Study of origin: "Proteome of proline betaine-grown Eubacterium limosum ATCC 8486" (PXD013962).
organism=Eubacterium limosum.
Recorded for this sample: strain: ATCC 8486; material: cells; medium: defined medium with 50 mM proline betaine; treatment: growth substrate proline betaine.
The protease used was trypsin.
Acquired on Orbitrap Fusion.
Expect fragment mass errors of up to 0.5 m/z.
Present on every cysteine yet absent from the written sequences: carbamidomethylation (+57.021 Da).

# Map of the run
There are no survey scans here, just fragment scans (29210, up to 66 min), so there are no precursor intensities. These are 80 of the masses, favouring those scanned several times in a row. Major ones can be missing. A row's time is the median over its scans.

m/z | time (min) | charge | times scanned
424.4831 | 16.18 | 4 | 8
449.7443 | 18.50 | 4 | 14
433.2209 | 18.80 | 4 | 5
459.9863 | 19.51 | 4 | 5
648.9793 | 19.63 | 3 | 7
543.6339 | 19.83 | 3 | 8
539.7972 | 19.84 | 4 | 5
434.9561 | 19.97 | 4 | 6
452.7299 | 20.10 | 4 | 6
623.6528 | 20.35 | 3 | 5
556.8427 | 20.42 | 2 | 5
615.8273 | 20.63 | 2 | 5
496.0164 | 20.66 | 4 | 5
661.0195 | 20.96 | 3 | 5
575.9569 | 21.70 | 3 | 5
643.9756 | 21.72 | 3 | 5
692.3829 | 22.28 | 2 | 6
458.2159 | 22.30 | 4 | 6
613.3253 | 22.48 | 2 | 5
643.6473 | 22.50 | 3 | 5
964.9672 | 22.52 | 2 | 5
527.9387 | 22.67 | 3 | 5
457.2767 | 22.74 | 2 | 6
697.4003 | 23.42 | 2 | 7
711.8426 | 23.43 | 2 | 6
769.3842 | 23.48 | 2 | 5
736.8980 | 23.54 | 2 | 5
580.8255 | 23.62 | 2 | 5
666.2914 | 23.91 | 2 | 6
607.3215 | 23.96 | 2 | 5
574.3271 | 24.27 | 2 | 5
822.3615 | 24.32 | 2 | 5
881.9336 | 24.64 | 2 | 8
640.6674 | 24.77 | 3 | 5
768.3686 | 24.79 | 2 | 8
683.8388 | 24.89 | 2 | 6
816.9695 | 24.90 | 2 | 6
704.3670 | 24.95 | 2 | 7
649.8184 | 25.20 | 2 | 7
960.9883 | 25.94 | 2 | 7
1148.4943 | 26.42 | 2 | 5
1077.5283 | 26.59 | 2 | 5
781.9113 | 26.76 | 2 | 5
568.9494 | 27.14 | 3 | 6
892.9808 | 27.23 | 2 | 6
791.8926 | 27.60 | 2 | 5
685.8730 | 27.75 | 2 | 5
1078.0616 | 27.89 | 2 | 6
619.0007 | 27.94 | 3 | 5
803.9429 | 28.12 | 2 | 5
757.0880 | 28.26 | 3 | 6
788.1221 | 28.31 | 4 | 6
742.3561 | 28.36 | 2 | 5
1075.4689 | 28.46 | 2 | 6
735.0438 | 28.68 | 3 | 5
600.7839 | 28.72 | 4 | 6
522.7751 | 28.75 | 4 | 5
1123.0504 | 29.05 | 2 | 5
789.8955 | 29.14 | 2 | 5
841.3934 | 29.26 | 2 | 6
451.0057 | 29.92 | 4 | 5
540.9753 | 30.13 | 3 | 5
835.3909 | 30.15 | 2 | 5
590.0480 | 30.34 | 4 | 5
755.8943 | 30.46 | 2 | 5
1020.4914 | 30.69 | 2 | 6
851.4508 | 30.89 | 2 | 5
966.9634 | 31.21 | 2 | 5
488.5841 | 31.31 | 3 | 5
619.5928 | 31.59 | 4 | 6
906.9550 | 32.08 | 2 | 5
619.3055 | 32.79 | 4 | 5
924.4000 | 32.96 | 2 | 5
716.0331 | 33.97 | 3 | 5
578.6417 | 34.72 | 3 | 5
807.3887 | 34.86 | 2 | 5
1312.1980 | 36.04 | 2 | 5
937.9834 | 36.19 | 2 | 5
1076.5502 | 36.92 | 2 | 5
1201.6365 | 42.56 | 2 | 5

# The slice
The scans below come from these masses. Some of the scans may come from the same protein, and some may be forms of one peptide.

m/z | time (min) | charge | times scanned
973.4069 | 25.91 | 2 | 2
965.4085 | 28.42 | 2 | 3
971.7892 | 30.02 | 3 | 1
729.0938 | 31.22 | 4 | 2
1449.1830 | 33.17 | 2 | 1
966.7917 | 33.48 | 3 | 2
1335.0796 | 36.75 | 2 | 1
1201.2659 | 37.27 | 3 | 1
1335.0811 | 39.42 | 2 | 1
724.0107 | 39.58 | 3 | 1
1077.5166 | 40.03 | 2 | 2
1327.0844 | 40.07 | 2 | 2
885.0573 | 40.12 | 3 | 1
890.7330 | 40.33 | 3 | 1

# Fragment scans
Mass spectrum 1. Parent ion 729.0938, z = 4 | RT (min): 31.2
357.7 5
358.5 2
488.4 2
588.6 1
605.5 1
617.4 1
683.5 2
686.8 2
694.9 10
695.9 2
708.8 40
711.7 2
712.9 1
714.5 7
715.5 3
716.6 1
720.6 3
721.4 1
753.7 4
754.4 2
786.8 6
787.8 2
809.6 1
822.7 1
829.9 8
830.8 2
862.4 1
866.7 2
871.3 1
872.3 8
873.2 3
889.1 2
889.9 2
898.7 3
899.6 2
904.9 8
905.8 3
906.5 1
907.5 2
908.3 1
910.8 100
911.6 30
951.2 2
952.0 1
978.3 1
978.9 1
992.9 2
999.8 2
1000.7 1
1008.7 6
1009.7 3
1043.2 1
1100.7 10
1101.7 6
What each peak is:
| m/z | ion |
|---|---|
| 488.4 | y4 |
| 714.5 | y6 |
| 357.7 | y6++ |
| 720.6 | y19+++ |
| 753.7 | y20+++ |
| 786.8 | y21+++ |
| 872.3 | y23+++ |
| 910.8 | y24+++ |
| 1100.7 | b20++ |
| 829.9 | y22+++ or y7 |
| 715.5 | y6 13C |
Peptide call: AIDQEVVTLM[Oxidation]HSTHMGCASDPESILR (fair); AIDQEVVTLMHSTHM[Oxidation]GCASDPESILR (speculative)
From: Carbon monoxide dehydrogenase (cooS, A0AAC9W304)

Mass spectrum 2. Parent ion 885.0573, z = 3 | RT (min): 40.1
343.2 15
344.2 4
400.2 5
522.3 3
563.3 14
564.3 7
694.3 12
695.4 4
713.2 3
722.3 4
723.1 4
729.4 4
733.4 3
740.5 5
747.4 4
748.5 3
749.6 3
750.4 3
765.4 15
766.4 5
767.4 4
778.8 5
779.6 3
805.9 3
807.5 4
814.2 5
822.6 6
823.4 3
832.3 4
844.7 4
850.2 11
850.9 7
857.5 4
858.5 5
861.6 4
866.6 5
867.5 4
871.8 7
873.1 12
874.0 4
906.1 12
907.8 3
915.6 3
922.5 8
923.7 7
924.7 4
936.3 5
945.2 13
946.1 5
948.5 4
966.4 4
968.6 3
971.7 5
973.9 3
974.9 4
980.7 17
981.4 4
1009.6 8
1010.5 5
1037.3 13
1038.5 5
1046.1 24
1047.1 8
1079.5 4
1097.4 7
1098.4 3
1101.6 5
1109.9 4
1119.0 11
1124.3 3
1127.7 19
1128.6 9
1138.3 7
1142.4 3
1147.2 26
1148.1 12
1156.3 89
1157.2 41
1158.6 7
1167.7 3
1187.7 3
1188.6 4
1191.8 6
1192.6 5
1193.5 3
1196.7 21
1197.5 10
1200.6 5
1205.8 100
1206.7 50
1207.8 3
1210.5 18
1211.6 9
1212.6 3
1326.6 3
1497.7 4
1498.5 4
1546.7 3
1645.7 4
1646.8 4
What each peak is:
| m/z | ion |
|---|---|
| 343.2 | y3 |
| 400.2 | y4 |
| 563.3 | y5 |
| 694.3 | y6 |
| 807.5 | y7 |
| 922.5 | y8 |
| 1009.6 | y9 |
| 945.2 | y18++ |
| 1167.7 | y22++ |
| 522.3 | b5 |
| 765.4 | b7 |
| 966.4 | b10 |
| 1097.4 | b11 |
| 1210.5 | b12 |
| 1497.7 | b15 |
| 980.7 | b19++ |
| 1046.1 | b20++ |
| 1127.7 | b21++ |
| 1205.8 | b23++ |
| 747.4 | b7-H2O |
| 1147.2 | b22-H2O++ |
| 1196.7 | b23-H2O++ |
| 1156.3 | b22++ or y10 |
| 564.3 | y5 13C |
| 695.4 | y6 13C |
| 766.4 | b7 13C |
| 1010.5 | y9 13C |
| 1098.4 | b11 13C |
| 1211.6 | b12 13C |
| 1498.5 | b15 13C |
Peptide call: TSMSDGWGGSMIGTEFSDIMYGVPK (firm)
From: Carbon monoxide dehydrogenase (cooS, A0AAC9W304)

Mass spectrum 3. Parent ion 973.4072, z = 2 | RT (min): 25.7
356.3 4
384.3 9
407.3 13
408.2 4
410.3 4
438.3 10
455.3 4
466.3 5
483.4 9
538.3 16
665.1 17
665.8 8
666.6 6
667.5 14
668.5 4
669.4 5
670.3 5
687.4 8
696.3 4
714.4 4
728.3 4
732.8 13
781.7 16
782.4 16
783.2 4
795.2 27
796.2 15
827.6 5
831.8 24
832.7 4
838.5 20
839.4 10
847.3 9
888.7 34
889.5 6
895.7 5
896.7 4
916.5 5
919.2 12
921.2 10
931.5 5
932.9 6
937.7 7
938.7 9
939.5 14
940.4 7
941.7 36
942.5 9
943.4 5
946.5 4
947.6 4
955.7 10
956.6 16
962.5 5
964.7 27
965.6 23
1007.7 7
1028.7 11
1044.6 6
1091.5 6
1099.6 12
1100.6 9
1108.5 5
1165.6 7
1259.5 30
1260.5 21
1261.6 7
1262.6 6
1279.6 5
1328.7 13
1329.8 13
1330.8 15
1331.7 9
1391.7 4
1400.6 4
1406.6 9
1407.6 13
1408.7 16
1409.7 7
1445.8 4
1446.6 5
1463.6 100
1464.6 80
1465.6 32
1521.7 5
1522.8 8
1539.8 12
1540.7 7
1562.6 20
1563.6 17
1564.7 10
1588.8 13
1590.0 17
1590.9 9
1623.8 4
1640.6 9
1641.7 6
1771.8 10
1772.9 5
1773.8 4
What each peak is:
| m/z | ion |
|---|---|
| 407.3 | y3 |
| 538.3 | y4 |
| 667.5 | y5 |
| 838.5 | y7 |
| 939.5 | y8 |
| 1099.6 | y9 |
| 1259.5 | y10 |
| 1406.6 | y11 |
| 1463.6 | y12 |
| 1562.6 | y13 |
| 888.7 | y15++ |
| 384.3 | b4 |
| 483.4 | b5 |
| 687.4 | b7 |
| 1108.5 | b10 |
| 1165.6 | b11 |
| 1279.6 | b12 |
| 1408.7 | b13 |
| 1539.8 | b14 |
| 1640.6 | b15 |
| 1771.8 | b16 |
| 1446.6 | y12-NH3 |
| 466.3 | b5-NH3 |
| 669.4 | b7-H2O |
| 1091.5 | b10-NH3 |
| 1391.7 | b13-NH3 |
| 1521.7 | b14-H2O |
| 1623.8 | b15-NH3 |
| 356.3 | a4 |
| 455.3 | a5 |
| 964.7 | precursor-H2O++ |
| 408.2 | y3 13C |
| 668.5 | y5 13C |
| 839.4 | y7 13C |
| 940.4 | y8 13C |
| 1100.6 | y9 13C |
| 1260.5 | y10 13C |
| 1409.7 | b13 13C |
| 1464.6 | y12 13C |
| 1540.7 | b14 13C |
| 1563.6 | y13 13C |
| 1641.7 | b15 13C |
| 1772.9 | b16 13C |
Peptide call: GINVVGM[Oxidation]CCTGNEMTMR (firm)
From: Carbon monoxide dehydrogenase (cooS, A0AAC9W304)

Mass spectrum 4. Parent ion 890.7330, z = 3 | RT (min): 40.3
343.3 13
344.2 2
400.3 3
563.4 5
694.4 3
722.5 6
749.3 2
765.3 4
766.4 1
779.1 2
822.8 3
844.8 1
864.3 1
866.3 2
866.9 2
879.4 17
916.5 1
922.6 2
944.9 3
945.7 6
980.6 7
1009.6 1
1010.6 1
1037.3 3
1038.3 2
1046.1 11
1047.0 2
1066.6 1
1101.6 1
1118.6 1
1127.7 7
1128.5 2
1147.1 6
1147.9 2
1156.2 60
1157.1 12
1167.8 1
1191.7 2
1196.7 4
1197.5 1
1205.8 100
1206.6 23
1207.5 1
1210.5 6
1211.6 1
What each peak is:
| m/z | ion |
|---|---|
| 343.3 | y3 |
| 400.3 | y4 |
| 563.4 | y5 |
| 694.4 | y6 |
| 722.5 | y13++ |
| 779.1 | y14++ |
| 944.9 | y18++ |
| 879.4 | y16-NH3++ or y16-H2O++ |
Peptide call: TSM[Oxidation]SDGWGGSMIGTEFSDIMYGVPK as its M+1 isotope (fair); TSMSDGWGGSM[Oxidation]IGTEFSDIMYGVPK as its M+1 isotope (speculative)
From: Carbon monoxide dehydrogenase (cooS, A0AAC9W304), if the peptide is right

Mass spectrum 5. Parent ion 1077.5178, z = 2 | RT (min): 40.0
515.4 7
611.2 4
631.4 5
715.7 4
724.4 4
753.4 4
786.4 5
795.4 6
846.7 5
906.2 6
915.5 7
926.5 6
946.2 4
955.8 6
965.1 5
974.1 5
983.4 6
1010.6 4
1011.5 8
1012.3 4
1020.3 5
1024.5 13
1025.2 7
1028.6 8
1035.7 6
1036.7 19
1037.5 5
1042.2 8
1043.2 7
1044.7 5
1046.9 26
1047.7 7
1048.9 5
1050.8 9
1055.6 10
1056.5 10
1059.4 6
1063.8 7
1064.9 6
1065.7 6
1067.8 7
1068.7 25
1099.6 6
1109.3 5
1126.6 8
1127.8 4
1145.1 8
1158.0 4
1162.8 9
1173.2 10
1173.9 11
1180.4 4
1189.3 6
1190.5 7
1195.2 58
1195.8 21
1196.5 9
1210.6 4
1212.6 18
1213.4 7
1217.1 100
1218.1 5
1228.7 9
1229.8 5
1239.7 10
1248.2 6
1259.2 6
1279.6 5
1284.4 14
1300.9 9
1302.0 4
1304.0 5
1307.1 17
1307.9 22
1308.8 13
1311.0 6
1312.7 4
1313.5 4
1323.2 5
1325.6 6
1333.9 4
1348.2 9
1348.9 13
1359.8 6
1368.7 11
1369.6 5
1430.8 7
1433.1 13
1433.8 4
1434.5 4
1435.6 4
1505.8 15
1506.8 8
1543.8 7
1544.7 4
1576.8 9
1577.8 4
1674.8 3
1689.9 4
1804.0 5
What each peak is:
| m/z | ion |
|---|---|
| 724.4 | y6 |
| 795.4 | y7 |
| 926.5 | y8 |
| 1055.6 | y9 |
| 1126.6 | y10 |
| 1239.7 | y11 |
| 1368.7 | y12 |
| 1505.8 | y13 |
| 753.4 | y13++ |
| 1576.8 | y14 |
| 1689.9 | y15 |
| 786.4 | b7 |
| 915.5 | b8 |
| 1028.6 | b9 |
| 1099.6 | b10 |
| 1228.7 | b11 |
| 1359.8 | b12 |
| 1430.8 | b13 |
| 1543.8 | b14 |
| 1674.8 | b15 |
| 1804.0 | b16 |
| 631.4 | b6-H2O |
| 1010.6 | b9-H2O |
| 1210.6 | b11-H2O |
| 1068.7 | precursor-H2O++ |
| 1127.8 | y10 13C |
| 1229.8 | b11 13C |
| 1369.6 | y12 13C |
| 1506.8 | y13 13C |
| 1544.7 | b14 13C |
| 1577.8 | y14 13C |
Peptide call: ETYALAHELAEMALMEFGK (firm)
From: Carbon monoxide dehydrogenase (cooS, A0AAC9W304)

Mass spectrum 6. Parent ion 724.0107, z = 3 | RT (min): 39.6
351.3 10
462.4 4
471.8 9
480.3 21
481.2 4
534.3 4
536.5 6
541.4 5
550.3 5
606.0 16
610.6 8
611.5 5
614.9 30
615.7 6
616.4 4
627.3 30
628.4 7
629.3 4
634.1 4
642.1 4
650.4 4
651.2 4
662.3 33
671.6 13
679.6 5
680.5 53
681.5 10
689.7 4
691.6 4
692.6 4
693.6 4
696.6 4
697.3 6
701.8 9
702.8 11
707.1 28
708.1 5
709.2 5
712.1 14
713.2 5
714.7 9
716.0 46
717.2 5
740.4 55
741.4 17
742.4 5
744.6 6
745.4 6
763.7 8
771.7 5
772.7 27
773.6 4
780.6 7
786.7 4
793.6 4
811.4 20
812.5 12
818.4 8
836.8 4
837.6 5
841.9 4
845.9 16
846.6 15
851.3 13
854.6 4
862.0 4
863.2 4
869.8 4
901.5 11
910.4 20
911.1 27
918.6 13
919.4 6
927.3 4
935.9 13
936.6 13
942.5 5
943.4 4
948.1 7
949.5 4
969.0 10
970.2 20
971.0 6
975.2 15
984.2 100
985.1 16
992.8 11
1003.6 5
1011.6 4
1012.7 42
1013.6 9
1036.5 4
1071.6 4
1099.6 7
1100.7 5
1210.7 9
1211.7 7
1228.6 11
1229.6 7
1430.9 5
Relative to scan 5, this peptide measures about 15.99 Da heavier. The peaks in common include that scan's b10 and b11. Shifted by that mass: that scan's y6 to 740.4, y7 to 811.4, y8 to 942.5, y9 to 1071.6.
What each peak is:
| m/z | ion |
|---|---|
| 351.3 | y3 |
| 480.3 | y4 |
| 627.3 | y5 |
| 740.4 | y6 |
| 811.4 | y7 |
| 942.5 | y8 |
| 471.8 | y8++ |
| 1071.6 | y9 |
| 536.5 | y9++ |
| 1099.6 | b10 |
| 1228.6 | b11 |
| 614.9 | b11++ |
| 680.5 | b12++ |
| 716.0 | b13++ |
| 772.7 | b14++ |
| 845.9 | b15++ |
| 910.4 | b16++ |
| 984.2 | b17++ |
| 1012.7 | b18++ |
| 1210.7 | b11-H2O |
| 606.0 | b11-H2O++ |
| 671.6 | b12-H2O++ |
| 707.1 | b13-H2O++ |
| 901.5 | b16-H2O++ |
| 975.2 | b17-H2O++ |
| 481.2 | y4 13C |
| 741.4 | y6 13C |
| 812.5 | y7 13C |
| 1100.7 | b10 13C |
| 1211.7 | b11-H2O 13C |
| 1229.6 | b11 13C |
Peptide call: ETYALAHELAEMALM[Oxidation]EFGK (firm)
From: Carbon monoxide dehydrogenase (cooS, A0AAC9W304)

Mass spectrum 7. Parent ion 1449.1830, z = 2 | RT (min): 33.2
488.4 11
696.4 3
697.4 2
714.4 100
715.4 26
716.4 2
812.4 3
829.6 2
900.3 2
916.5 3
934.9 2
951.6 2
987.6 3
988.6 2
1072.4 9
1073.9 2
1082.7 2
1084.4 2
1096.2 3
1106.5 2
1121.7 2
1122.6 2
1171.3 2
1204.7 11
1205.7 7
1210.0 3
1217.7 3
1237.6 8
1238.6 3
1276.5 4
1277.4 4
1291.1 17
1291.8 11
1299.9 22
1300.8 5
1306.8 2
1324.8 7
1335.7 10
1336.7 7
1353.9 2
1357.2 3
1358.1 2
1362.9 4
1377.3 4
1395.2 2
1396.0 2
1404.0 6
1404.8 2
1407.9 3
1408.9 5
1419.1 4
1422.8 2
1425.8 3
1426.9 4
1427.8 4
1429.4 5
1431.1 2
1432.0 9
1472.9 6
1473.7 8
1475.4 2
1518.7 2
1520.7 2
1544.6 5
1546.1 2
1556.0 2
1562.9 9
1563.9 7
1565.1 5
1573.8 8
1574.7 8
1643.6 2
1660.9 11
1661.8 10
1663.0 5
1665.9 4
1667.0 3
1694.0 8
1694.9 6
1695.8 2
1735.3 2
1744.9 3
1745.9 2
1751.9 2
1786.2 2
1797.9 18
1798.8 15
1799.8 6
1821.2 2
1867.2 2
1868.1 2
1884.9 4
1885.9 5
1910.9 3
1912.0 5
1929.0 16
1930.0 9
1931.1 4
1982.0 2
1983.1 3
What each peak is:
| m/z | ion |
|---|---|
| 488.4 | y4 |
| 714.4 | y6 |
| 829.6 | y7 |
| 916.5 | y8 |
| 987.6 | y9 |
| 1204.7 | y11 |
| 1335.7 | y12 |
| 1472.9 | y13 |
| 1573.8 | y14 |
| 1660.9 | y15 |
| 1797.9 | y16 |
| 1929.0 | y17 |
| 1072.4 | y19++ |
| 1121.7 | y20++ |
| 1299.9 | y23++ |
| 1357.2 | y24++ |
| 1237.6 | b11 |
| 1324.8 | b12 |
| 1425.8 | b13 |
| 1562.9 | b14 |
| 1694.0 | b15 |
| 1982.0 | b18 |
| 696.4 | y6-H2O |
| 812.4 | y7-NH3 |
| 951.6 | b9-H2O |
| 1082.7 | b10-H2O |
| 1306.8 | b12-H2O |
| 1407.9 | b13-H2O |
| 1665.9 | a15 |
| 715.4 | y6 13C |
| 988.6 | y9 13C |
| 1205.7 | y11 13C |
| 1238.6 | b11 13C |
| 1336.7 | y12 13C |
| 1563.9 | b14 13C |
| 1574.7 | y14 13C |
| 1661.8 | y15 13C |
| 1694.9 | b15 13C |
| 1798.8 | y16 13C |
| 1930.0 | y17 13C |
| 1983.1 | b18 13C |
Peptide call: AIDQEVVTLMHSTHMGCASDPESILR (firm)
From: Carbon monoxide dehydrogenase (cooS, A0AAC9W304)

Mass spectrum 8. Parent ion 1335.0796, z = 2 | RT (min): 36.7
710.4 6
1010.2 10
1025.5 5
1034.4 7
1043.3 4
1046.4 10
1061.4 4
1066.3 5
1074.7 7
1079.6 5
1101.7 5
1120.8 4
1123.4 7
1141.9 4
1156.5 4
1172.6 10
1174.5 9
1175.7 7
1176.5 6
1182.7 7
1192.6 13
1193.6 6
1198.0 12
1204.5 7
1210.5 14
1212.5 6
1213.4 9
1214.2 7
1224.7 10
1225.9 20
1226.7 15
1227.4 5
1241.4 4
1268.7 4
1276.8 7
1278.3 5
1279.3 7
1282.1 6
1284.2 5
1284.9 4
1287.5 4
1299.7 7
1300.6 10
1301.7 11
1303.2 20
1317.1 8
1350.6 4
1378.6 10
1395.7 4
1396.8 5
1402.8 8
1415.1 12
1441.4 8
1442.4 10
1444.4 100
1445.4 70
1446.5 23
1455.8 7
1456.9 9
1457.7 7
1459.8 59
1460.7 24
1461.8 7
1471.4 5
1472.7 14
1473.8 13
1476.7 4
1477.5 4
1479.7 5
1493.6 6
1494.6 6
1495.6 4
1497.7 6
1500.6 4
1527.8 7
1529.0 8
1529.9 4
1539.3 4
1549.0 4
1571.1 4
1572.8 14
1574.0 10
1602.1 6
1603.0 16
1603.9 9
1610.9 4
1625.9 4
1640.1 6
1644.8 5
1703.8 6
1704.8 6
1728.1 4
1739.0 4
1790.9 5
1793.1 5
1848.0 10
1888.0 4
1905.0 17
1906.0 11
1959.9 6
Against scan 2, this peptide measures about 15.99 Da heavier. The peaks in common include that scan's b12 and b15. Moved by the same mass: that scan's y6 to 710.4, y9 to 1025.5.
What each peak is:
| m/z | ion |
|---|---|
| 710.4 | y6 |
| 1025.5 | y9 |
| 1172.6 | y10 |
| 1301.7 | y11 |
| 1402.8 | y12 |
| 1459.8 | y13 |
| 1572.8 | y14 |
| 1703.8 | y15 |
| 1790.9 | y16 |
| 1848.0 | y17 |
| 1905.0 | y18 |
| 1210.5 | b12 |
| 1497.7 | b15 |
| 1644.8 | b16 |
| 1959.9 | b19 |
| 1888.0 | y18-NH3 |
| 1079.6 | b11-H2O |
| 1192.6 | b12-H2O |
| 1350.6 | b14-H2O |
| 1479.7 | b15-H2O |
| 1193.6 | b12-H2O 13C |
| 1460.7 | y13 13C |
| 1574.0 | y14 13C |
| 1704.8 | y15 13C |
| 1906.0 | y18 13C |
Peptide call: TSMSDGWGGSMIGTEFSDIM[Oxidation]YGVPK (firm)
From: Carbon monoxide dehydrogenase (cooS, A0AAC9W304)

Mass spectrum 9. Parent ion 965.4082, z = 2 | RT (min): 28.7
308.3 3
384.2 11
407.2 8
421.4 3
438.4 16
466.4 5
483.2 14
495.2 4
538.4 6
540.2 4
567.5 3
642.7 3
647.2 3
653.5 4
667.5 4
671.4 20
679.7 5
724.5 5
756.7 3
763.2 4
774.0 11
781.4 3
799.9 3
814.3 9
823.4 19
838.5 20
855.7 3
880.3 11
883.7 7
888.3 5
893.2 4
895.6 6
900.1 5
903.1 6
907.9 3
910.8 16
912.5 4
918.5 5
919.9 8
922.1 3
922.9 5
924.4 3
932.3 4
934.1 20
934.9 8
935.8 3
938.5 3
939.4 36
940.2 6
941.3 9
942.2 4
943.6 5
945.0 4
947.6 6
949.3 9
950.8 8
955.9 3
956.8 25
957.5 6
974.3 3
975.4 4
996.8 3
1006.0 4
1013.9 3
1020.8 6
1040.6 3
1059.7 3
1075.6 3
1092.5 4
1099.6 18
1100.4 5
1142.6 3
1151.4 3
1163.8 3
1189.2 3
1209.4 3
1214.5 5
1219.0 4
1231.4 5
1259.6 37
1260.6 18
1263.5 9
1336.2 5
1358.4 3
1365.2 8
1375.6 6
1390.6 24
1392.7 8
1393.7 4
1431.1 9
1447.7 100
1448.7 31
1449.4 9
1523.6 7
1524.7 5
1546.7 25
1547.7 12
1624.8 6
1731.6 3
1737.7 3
Relative to scan 3, the neutral mass is about 16.00 Da lighter. Recurring here: scan 3's b4, b5, y3, y4, y7, y8, y9 and y10. Moved by the same mass: scan 3's b7 to 671.4, b10 to 1092.5, b12 to 1263.5, b13 to 1392.7, b14 to 1523.6.
What each peak is:
| m/z | ion |
|---|---|
| 407.2 | y3 |
| 538.4 | y4 |
| 781.4 | y6 |
| 838.5 | y7 |
| 939.4 | y8 |
| 1099.6 | y9 |
| 1259.6 | y10 |
| 1390.6 | y11 |
| 1447.7 | y12 |
| 1546.7 | y13 |
| 774.0 | y13++ |
| 823.4 | y14++ |
| 880.3 | y15++ |
| 384.2 | b4 |
| 483.2 | b5 |
| 671.4 | b7 |
| 1092.5 | b10 |
| 1263.5 | b12 |
| 1392.7 | b13 |
| 1523.6 | b14 |
| 1624.8 | b15 |
| 466.4 | b5-NH3 |
| 653.5 | b7-H2O |
| 1075.6 | b10-NH3 |
| 1375.6 | b13-NH3 |
| 1737.7 | b16-H2O |
| 814.3 | y14-H2O++ or b8-NH3 |
| 1100.4 | y9 13C |
| 1260.6 | y10 13C |
| 1393.7 | b13 13C |
| 1448.7 | y12 13C |
| 1524.7 | b14 13C |
| 1547.7 | y13 13C |
Peptide call: GINVVGMCCTGNEMTMR (firm)
From: Carbon monoxide dehydrogenase (cooS, A0AAC9W304)

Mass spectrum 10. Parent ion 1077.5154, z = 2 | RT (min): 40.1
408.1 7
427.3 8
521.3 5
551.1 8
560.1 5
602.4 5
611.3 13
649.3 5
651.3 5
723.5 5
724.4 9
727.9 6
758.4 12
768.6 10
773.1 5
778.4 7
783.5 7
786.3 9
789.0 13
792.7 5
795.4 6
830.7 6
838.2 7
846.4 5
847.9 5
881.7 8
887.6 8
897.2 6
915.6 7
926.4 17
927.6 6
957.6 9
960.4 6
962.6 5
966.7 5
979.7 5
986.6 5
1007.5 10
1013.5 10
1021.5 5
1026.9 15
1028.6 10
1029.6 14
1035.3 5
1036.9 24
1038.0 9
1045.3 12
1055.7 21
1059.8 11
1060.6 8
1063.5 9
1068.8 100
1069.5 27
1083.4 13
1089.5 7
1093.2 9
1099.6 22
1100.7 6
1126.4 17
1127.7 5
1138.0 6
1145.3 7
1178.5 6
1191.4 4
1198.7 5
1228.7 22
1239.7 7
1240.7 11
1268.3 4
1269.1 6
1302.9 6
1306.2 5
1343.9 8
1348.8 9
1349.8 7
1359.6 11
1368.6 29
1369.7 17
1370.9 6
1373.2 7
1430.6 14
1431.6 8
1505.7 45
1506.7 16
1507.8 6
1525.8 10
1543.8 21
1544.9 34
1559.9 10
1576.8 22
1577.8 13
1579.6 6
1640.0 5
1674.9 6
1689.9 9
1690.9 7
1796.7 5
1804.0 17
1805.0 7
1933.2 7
Same precursor as scan 5 and at about the same time. Recurring here: that scan's y8, y9, y10, y11, y12, y13, y14 and y15.
What each peak is:
| m/z | ion |
|---|---|
| 611.3 | y5 |
| 724.4 | y6 |
| 795.4 | y7 |
| 926.4 | y8 |
| 1055.7 | y9 |
| 1126.4 | y10 |
| 1239.7 | y11 |
| 1368.6 | y12 |
| 1505.7 | y13 |
| 1576.8 | y14 |
| 789.0 | y14++ |
| 1689.9 | y15 |
| 962.6 | y17++ |
| 649.3 | b6 |
| 786.3 | b7 |
| 915.6 | b8 |
| 1028.6 | b9 |
| 1099.6 | b10 |
| 1228.7 | b11 |
| 1359.6 | b12 |
| 1430.6 | b13 |
| 1543.8 | b14 |
| 1674.9 | b15 |
| 1804.0 | b16 |
| 778.4 | y7-NH3 |
| 768.6 | b7-H2O |
| 1525.8 | b14-H2O |
| 758.4 | a7 |
| 887.6 | a8 |
| 1068.8 | precursor-H2O++ |
| 1100.7 | b10 13C |
| 1369.7 | y12 13C |
| 1431.6 | b13 13C |
| 1506.7 | y13 13C |
| 1577.8 | y14 13C |
| 1690.9 | y15 13C |
| 1805.0 | b16 13C |
Peptide call: ETYALAHELAEMALMEFGK (firm)
From: Carbon monoxide dehydrogenase (cooS, A0AAC9W304)

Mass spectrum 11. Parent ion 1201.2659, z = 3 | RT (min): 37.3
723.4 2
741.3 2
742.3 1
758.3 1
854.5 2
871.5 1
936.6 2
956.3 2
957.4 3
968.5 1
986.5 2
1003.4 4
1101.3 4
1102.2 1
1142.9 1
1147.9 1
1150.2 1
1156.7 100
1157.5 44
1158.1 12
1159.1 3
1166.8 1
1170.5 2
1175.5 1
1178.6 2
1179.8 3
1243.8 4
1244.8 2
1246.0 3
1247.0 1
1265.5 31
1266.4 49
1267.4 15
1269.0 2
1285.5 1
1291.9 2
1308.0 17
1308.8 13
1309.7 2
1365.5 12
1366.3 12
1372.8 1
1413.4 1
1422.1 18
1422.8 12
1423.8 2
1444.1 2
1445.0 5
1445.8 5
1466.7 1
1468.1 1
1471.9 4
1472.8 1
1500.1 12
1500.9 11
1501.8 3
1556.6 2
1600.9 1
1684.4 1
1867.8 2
What each peak is:
| m/z | ion |
|---|---|
| 1308.0 | y24++ |
| 1365.5 | y25++ |
| 1422.1 | y26++ |
| 1471.9 | y27++ |
| 1500.1 | y28++ |
| 956.3 | b18++ |
Peptide call: ASESNLGVIDPEQVNIMLHGHDPN[Deamidated]LAEMIAVASK as its M+1 isotope (tentative); ASESNLGVIDPEQVN[Deamidated]IMLHGHDPNLAEMIAVASK as its M+1 isotope (speculative); ASESNLGVIDPEQ[Deamidated]VNIMLHGHDPNLAEMIAVASK as its M+1 isotope (speculative); ASESNLGVIDPEQVNIMLHGHDPNLAEMIAVASK as its M+2 isotope (speculative)
From: Carbon monoxide dehydrogenase (cooS, A0AAC9W304)

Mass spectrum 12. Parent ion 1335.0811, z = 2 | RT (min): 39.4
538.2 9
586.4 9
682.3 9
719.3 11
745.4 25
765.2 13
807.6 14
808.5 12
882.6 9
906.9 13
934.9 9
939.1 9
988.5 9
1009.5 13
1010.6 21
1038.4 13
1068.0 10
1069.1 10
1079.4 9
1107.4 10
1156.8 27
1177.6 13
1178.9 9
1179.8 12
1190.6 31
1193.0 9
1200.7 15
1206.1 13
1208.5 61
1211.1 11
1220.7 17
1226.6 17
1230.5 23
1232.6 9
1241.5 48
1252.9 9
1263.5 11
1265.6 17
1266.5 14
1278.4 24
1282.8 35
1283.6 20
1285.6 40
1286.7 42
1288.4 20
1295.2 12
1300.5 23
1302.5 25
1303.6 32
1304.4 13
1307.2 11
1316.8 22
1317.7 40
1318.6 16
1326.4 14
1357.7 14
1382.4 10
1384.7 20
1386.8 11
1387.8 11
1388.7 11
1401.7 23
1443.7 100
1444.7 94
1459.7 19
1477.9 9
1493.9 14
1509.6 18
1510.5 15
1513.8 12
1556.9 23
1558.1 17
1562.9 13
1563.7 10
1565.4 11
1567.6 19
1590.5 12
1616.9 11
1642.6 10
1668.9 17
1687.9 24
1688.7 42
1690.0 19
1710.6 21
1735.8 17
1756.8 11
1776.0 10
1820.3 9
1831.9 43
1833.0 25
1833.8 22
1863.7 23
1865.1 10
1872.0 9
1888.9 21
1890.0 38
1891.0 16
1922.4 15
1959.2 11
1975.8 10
Against scan 2, this peptide measures about 16.00 Da heavier. Recurring here: scan 2's y7 and y9. Moved by the same mass: scan 2's b5 to 538.2, b12 to 1226.6, b15 to 1513.8.
What each peak is:
| m/z | ion |
|---|---|
| 807.6 | y7 |
| 1009.5 | y9 |
| 1156.8 | y10 |
| 1285.6 | y11 |
| 1386.8 | y12 |
| 1443.7 | y13 |
| 1556.9 | y14 |
| 1687.9 | y15 |
| 1831.9 | y17 |
| 1888.9 | y18 |
| 1241.5 | y23++ |
| 538.2 | b5 |
| 1226.6 | b12 |
| 1384.7 | b14 |
| 1513.8 | b15 |
| 1975.8 | b19 |
| 1208.5 | b12-H2O |
| 1265.6 | b13-H2O |
| 1326.4 | precursor-H2O++ |
| 1266.5 | b13-H2O 13C |
| 1387.8 | y12 13C |
| 1444.7 | y13 13C |
| 1833.0 | y17 13C |
Peptide call: TSM[Oxidation]SDGWGGSMIGTEFSDIMYGVPK (firm)
From: Carbon monoxide dehydrogenase (cooS, A0AAC9W304)

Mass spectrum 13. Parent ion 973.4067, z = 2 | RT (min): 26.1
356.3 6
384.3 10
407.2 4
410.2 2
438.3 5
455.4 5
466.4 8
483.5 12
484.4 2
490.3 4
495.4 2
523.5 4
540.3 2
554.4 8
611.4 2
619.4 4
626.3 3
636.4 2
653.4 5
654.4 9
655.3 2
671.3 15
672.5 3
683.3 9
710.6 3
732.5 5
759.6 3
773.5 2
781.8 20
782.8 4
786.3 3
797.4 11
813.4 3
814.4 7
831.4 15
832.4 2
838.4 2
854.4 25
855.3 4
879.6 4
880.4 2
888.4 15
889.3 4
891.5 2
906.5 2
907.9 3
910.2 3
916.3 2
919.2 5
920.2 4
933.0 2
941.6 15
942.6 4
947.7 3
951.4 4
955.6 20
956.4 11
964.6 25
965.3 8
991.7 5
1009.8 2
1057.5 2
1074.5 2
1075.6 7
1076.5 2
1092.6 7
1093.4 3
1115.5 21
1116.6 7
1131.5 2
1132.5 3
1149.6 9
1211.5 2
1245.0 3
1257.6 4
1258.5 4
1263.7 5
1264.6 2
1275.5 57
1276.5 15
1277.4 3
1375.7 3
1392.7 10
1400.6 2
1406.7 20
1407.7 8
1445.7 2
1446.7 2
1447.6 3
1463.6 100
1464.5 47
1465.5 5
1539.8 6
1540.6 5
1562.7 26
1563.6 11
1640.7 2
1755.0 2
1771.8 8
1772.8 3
Same precursor as scan 3 and at about the same time. A modification may sit on another residue here, which would move the fragments between the two sites. Shared peaks include scan 3's b14, b15, b16, y3, y11, y12, y13 and y15++.
What each peak is:
| m/z | ion |
|---|---|
| 407.2 | y3 |
| 554.4 | y4 |
| 683.3 | y5 |
| 797.4 | y6 |
| 854.4 | y7 |
| 955.6 | y8 |
| 1115.5 | y9 |
| 1275.5 | y10 |
| 1406.7 | y11 |
| 1463.6 | y12 |
| 732.5 | y12++ |
| 1562.7 | y13 |
| 781.8 | y13++ |
| 888.4 | y15++ |
| 384.3 | b4 |
| 483.5 | b5 |
| 540.3 | b6 |
| 671.3 | b7 |
| 1092.6 | b10 |
| 1149.6 | b11 |
| 1263.7 | b12 |
| 1392.7 | b13 |
| 1539.8 | b14 |
| 1640.7 | b15 |
| 1771.8 | b16 |
| 1258.5 | y10-NH3 |
| 466.4 | b5-NH3 |
| 523.5 | b6-NH3 |
| 653.4 | b7-H2O |
| 654.4 | b7-NH3 |
| 813.4 | b8-H2O |
| 814.4 | b8-NH3 |
| 1074.5 | b10-H2O |
| 1075.6 | b10-NH3 |
| 1131.5 | b11-H2O |
| 1132.5 | b11-NH3 |
| 1375.7 | b13-NH3 |
| 356.3 | a4 |
| 455.4 | a5 |
| 831.4 | b8 or y14++ |
| 964.6 | precursor-H2O++ |
| 965.3 | precursor-NH3++ |
| 484.4 | b5 13C |
| 655.3 | b7-NH3 13C |
| 672.5 | b7 13C |
| 855.3 | y7 13C |
| 956.4 | y8 13C |
| 1076.5 | b10-NH3 13C |
| 1093.4 | b10 13C |
| 1116.6 | y9 13C |
| 1264.6 | b12 13C |
| 1276.5 | y10 13C |
| 1407.7 | y11 13C |
| 1464.5 | y12 13C |
| 1540.6 | b14 13C |
| 1563.6 | y13 13C |
| 1772.8 | b16 13C |
Peptide call: GINVVGMCCTGNEM[Oxidation]TMR (firm)
From: Carbon monoxide dehydrogenase (cooS, A0AAC9W304)

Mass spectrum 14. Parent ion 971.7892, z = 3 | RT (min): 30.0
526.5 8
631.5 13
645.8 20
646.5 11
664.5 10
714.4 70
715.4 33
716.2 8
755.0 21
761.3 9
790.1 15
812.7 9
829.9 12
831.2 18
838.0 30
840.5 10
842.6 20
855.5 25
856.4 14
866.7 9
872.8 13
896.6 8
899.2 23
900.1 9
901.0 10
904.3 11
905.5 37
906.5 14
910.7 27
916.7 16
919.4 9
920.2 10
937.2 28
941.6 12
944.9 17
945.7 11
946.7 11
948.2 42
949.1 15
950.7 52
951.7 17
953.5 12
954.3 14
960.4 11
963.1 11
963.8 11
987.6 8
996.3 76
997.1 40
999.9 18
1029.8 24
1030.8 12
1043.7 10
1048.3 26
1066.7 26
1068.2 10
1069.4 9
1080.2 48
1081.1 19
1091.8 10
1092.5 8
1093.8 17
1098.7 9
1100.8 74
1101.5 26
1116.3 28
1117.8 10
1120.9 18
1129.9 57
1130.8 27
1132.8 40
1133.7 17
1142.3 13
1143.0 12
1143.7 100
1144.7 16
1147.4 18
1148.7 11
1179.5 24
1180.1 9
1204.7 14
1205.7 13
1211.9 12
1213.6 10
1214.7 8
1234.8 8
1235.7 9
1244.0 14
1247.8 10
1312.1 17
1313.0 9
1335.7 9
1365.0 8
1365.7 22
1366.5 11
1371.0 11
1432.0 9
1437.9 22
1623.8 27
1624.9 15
Against scan 7, this peptide measures about 15.99 Da heavier. Recurring here: that scan's y6, y8, y9 and y12. Shifted by that mass, divided by the ion's charge: that scan's y19++ to 1080.2, y20++ to 1129.9, y24++ to 1365.0.
What each peak is:
| m/z | ion |
|---|---|
| 714.4 | y6 |
| 916.7 | y8 |
| 987.6 | y9 |
| 1147.4 | y10 |
| 1335.7 | y12 |
| 831.2 | y15++ |
| 1029.8 | y18++ |
| 1080.2 | y19++ |
| 1129.9 | y20++ |
| 1365.0 | y24++ |
| 948.2 | y25+++ |
| 790.1 | b14++ |
| 855.5 | b15++ |
| 1100.8 | b20++ |
| 1213.6 | b22++ |
| 1204.7 | y11 or b22-H2O++ |
| 715.4 | y6 13C |
Peptide call: AIDQEVVTLM[Oxidation]HSTHMGCASDPESILR (firm)
From: Carbon monoxide dehydrogenase (cooS, A0AAC9W304)

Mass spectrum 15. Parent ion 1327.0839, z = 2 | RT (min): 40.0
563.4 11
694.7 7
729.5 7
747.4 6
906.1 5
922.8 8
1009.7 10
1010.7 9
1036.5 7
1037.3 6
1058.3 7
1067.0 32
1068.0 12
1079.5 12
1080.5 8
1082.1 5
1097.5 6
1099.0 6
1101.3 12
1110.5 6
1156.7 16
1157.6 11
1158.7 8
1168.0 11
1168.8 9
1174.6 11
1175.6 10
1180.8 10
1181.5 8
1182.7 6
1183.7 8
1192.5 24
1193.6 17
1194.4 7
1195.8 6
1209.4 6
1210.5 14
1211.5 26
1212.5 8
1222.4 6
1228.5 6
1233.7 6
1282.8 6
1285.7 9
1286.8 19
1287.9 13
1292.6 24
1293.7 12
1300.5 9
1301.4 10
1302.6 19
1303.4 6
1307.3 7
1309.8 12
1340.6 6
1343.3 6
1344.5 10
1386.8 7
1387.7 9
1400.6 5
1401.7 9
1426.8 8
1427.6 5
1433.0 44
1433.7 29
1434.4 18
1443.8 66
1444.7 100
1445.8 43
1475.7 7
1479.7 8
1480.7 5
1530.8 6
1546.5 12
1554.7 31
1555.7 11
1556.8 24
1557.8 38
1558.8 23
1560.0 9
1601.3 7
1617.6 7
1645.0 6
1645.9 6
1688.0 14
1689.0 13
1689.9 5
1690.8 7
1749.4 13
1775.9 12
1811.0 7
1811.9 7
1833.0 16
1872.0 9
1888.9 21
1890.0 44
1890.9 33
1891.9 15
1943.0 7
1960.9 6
Same neutral mass as scan 2, at another charge and at about the same time. The peaks in common include scan 2's b11, b12, y5 and y9.
What each peak is:
| m/z | ion |
|---|---|
| 563.4 | y5 |
| 1009.7 | y9 |
| 1156.7 | y10 |
| 1285.7 | y11 |
| 1386.8 | y12 |
| 1443.8 | y13 |
| 1556.8 | y14 |
| 1888.9 | y18 |
| 1097.5 | b11 |
| 1210.5 | b12 |
| 1872.0 | y18-NH3 |
| 747.4 | b7-H2O |
| 1079.5 | b11-H2O |
| 1192.5 | b12-H2O |
| 1479.7 | b15-H2O |
| 1340.6 | a14 |
| 1080.5 | b11-H2O 13C |
| 1157.6 | y10 13C |
| 1193.6 | b12-H2O 13C |
| 1480.7 | b15-H2O 13C |
Peptide call: TSMSDGWGGSMIGTEFSDIMYGVPK (firm)
From: Carbon monoxide dehydrogenase (cooS, A0AAC9W304)

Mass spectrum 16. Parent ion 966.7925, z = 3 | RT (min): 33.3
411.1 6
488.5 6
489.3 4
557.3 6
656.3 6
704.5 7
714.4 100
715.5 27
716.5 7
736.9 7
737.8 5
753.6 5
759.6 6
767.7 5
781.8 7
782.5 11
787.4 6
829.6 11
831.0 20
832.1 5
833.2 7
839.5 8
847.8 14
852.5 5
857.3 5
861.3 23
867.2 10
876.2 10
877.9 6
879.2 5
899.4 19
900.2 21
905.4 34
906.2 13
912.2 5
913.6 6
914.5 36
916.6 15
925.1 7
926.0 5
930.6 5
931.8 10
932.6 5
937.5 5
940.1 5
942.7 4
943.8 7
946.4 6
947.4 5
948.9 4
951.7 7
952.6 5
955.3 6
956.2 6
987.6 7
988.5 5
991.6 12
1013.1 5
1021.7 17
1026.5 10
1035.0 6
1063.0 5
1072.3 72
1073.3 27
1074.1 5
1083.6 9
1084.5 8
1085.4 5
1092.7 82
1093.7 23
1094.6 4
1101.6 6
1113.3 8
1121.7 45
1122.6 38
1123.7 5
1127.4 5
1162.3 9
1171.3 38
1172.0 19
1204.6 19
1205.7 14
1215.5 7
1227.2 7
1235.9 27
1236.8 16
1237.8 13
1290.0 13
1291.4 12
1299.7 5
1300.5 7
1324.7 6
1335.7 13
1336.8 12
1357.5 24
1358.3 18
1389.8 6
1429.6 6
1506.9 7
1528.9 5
What each peak is:
| m/z | ion |
|---|---|
| 488.5 | y4 |
| 714.4 | y6 |
| 829.6 | y7 |
| 916.6 | y8 |
| 987.6 | y9 |
| 1204.6 | y11 |
| 1335.7 | y12 |
| 736.9 | y13++ |
| 787.4 | y14++ |
| 831.0 | y15++ |
| 1021.7 | y18++ |
| 1072.3 | y19++ |
| 1121.7 | y20++ |
| 1171.3 | y21++ |
| 1235.9 | y22++ |
| 1299.7 | y23++ |
| 1357.5 | y24++ |
| 905.4 | y24+++ |
| 557.3 | b5 |
| 656.3 | b6 |
| 1324.7 | b12 |
| 847.8 | b15++ |
| 876.2 | b16++ |
| 991.6 | b18++ |
| 1035.0 | b19++ |
| 1092.7 | b20++ |
| 1162.3 | y21-H2O++ |
| 867.2 | b16-H2O++ or y23+++ |
| 1083.6 | b10-NH3 or b20-H2O++ |
| 715.5 | y6 13C |
| 988.5 | y9 13C |
| 1336.8 | y12 13C |
Peptide call: AIDQEVVTLMHSTHMGCASDPESILR as its M+1 isotope (firm)
From: Carbon monoxide dehydrogenase (cooS, A0AAC9W304)

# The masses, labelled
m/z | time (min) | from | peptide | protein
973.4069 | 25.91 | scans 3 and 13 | GINVVGM[Oxidation]CCTGNEMTMR | cooS
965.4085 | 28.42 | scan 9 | GINVVGMCCTGNEMTMR | cooS
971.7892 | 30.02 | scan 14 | AIDQEVVTLM[Oxidation]HSTHMGCASDPESILR | cooS
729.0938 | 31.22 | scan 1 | AIDQEVVTLM[Oxidation]HSTHMGCASDPESILR (site uncertain) | cooS
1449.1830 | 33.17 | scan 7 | AIDQEVVTLMHSTHMGCASDPESILR | cooS
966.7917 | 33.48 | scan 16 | AIDQEVVTLMHSTHMGCASDPESILR as its M+1 isotope | cooS
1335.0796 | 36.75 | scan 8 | TSMSDGWGGSMIGTEFSDIM[Oxidation]YGVPK | cooS
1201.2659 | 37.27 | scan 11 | ASESNLGVIDPEQVNIMLHGHDPN[Deamidated]LAEMIAVASK as its M+1 isotope (uncertain) | cooS
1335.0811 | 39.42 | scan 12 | TSM[Oxidation]SDGWGGSMIGTEFSDIMYGVPK | cooS
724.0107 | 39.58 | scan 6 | ETYALAHELAEMALM[Oxidation]EFGK | cooS
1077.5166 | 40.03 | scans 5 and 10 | ETYALAHELAEMALMEFGK | cooS
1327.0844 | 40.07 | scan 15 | TSMSDGWGGSMIGTEFSDIMYGVPK | cooS
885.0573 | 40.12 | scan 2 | TSMSDGWGGSMIGTEFSDIMYGVPK | cooS
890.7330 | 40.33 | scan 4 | TSM[Oxidation]SDGWGGSMIGTEFSDIMYGVPK as its M+1 isotope (uncertain) | cooS, if the peptide is right

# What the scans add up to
- Scans 1, 2, 3, 5, 6, 7, 8, 9, 10, 11, 12, 13, 14, 15 and 16: 5 peptides of Carbon monoxide dehydrogenase (cooS, A0AAC9W304). These scans cover residues 137-155, 183-208, 213-237, 240-273 and 288-304 of its 631 residues. Scan 4 may belong here too.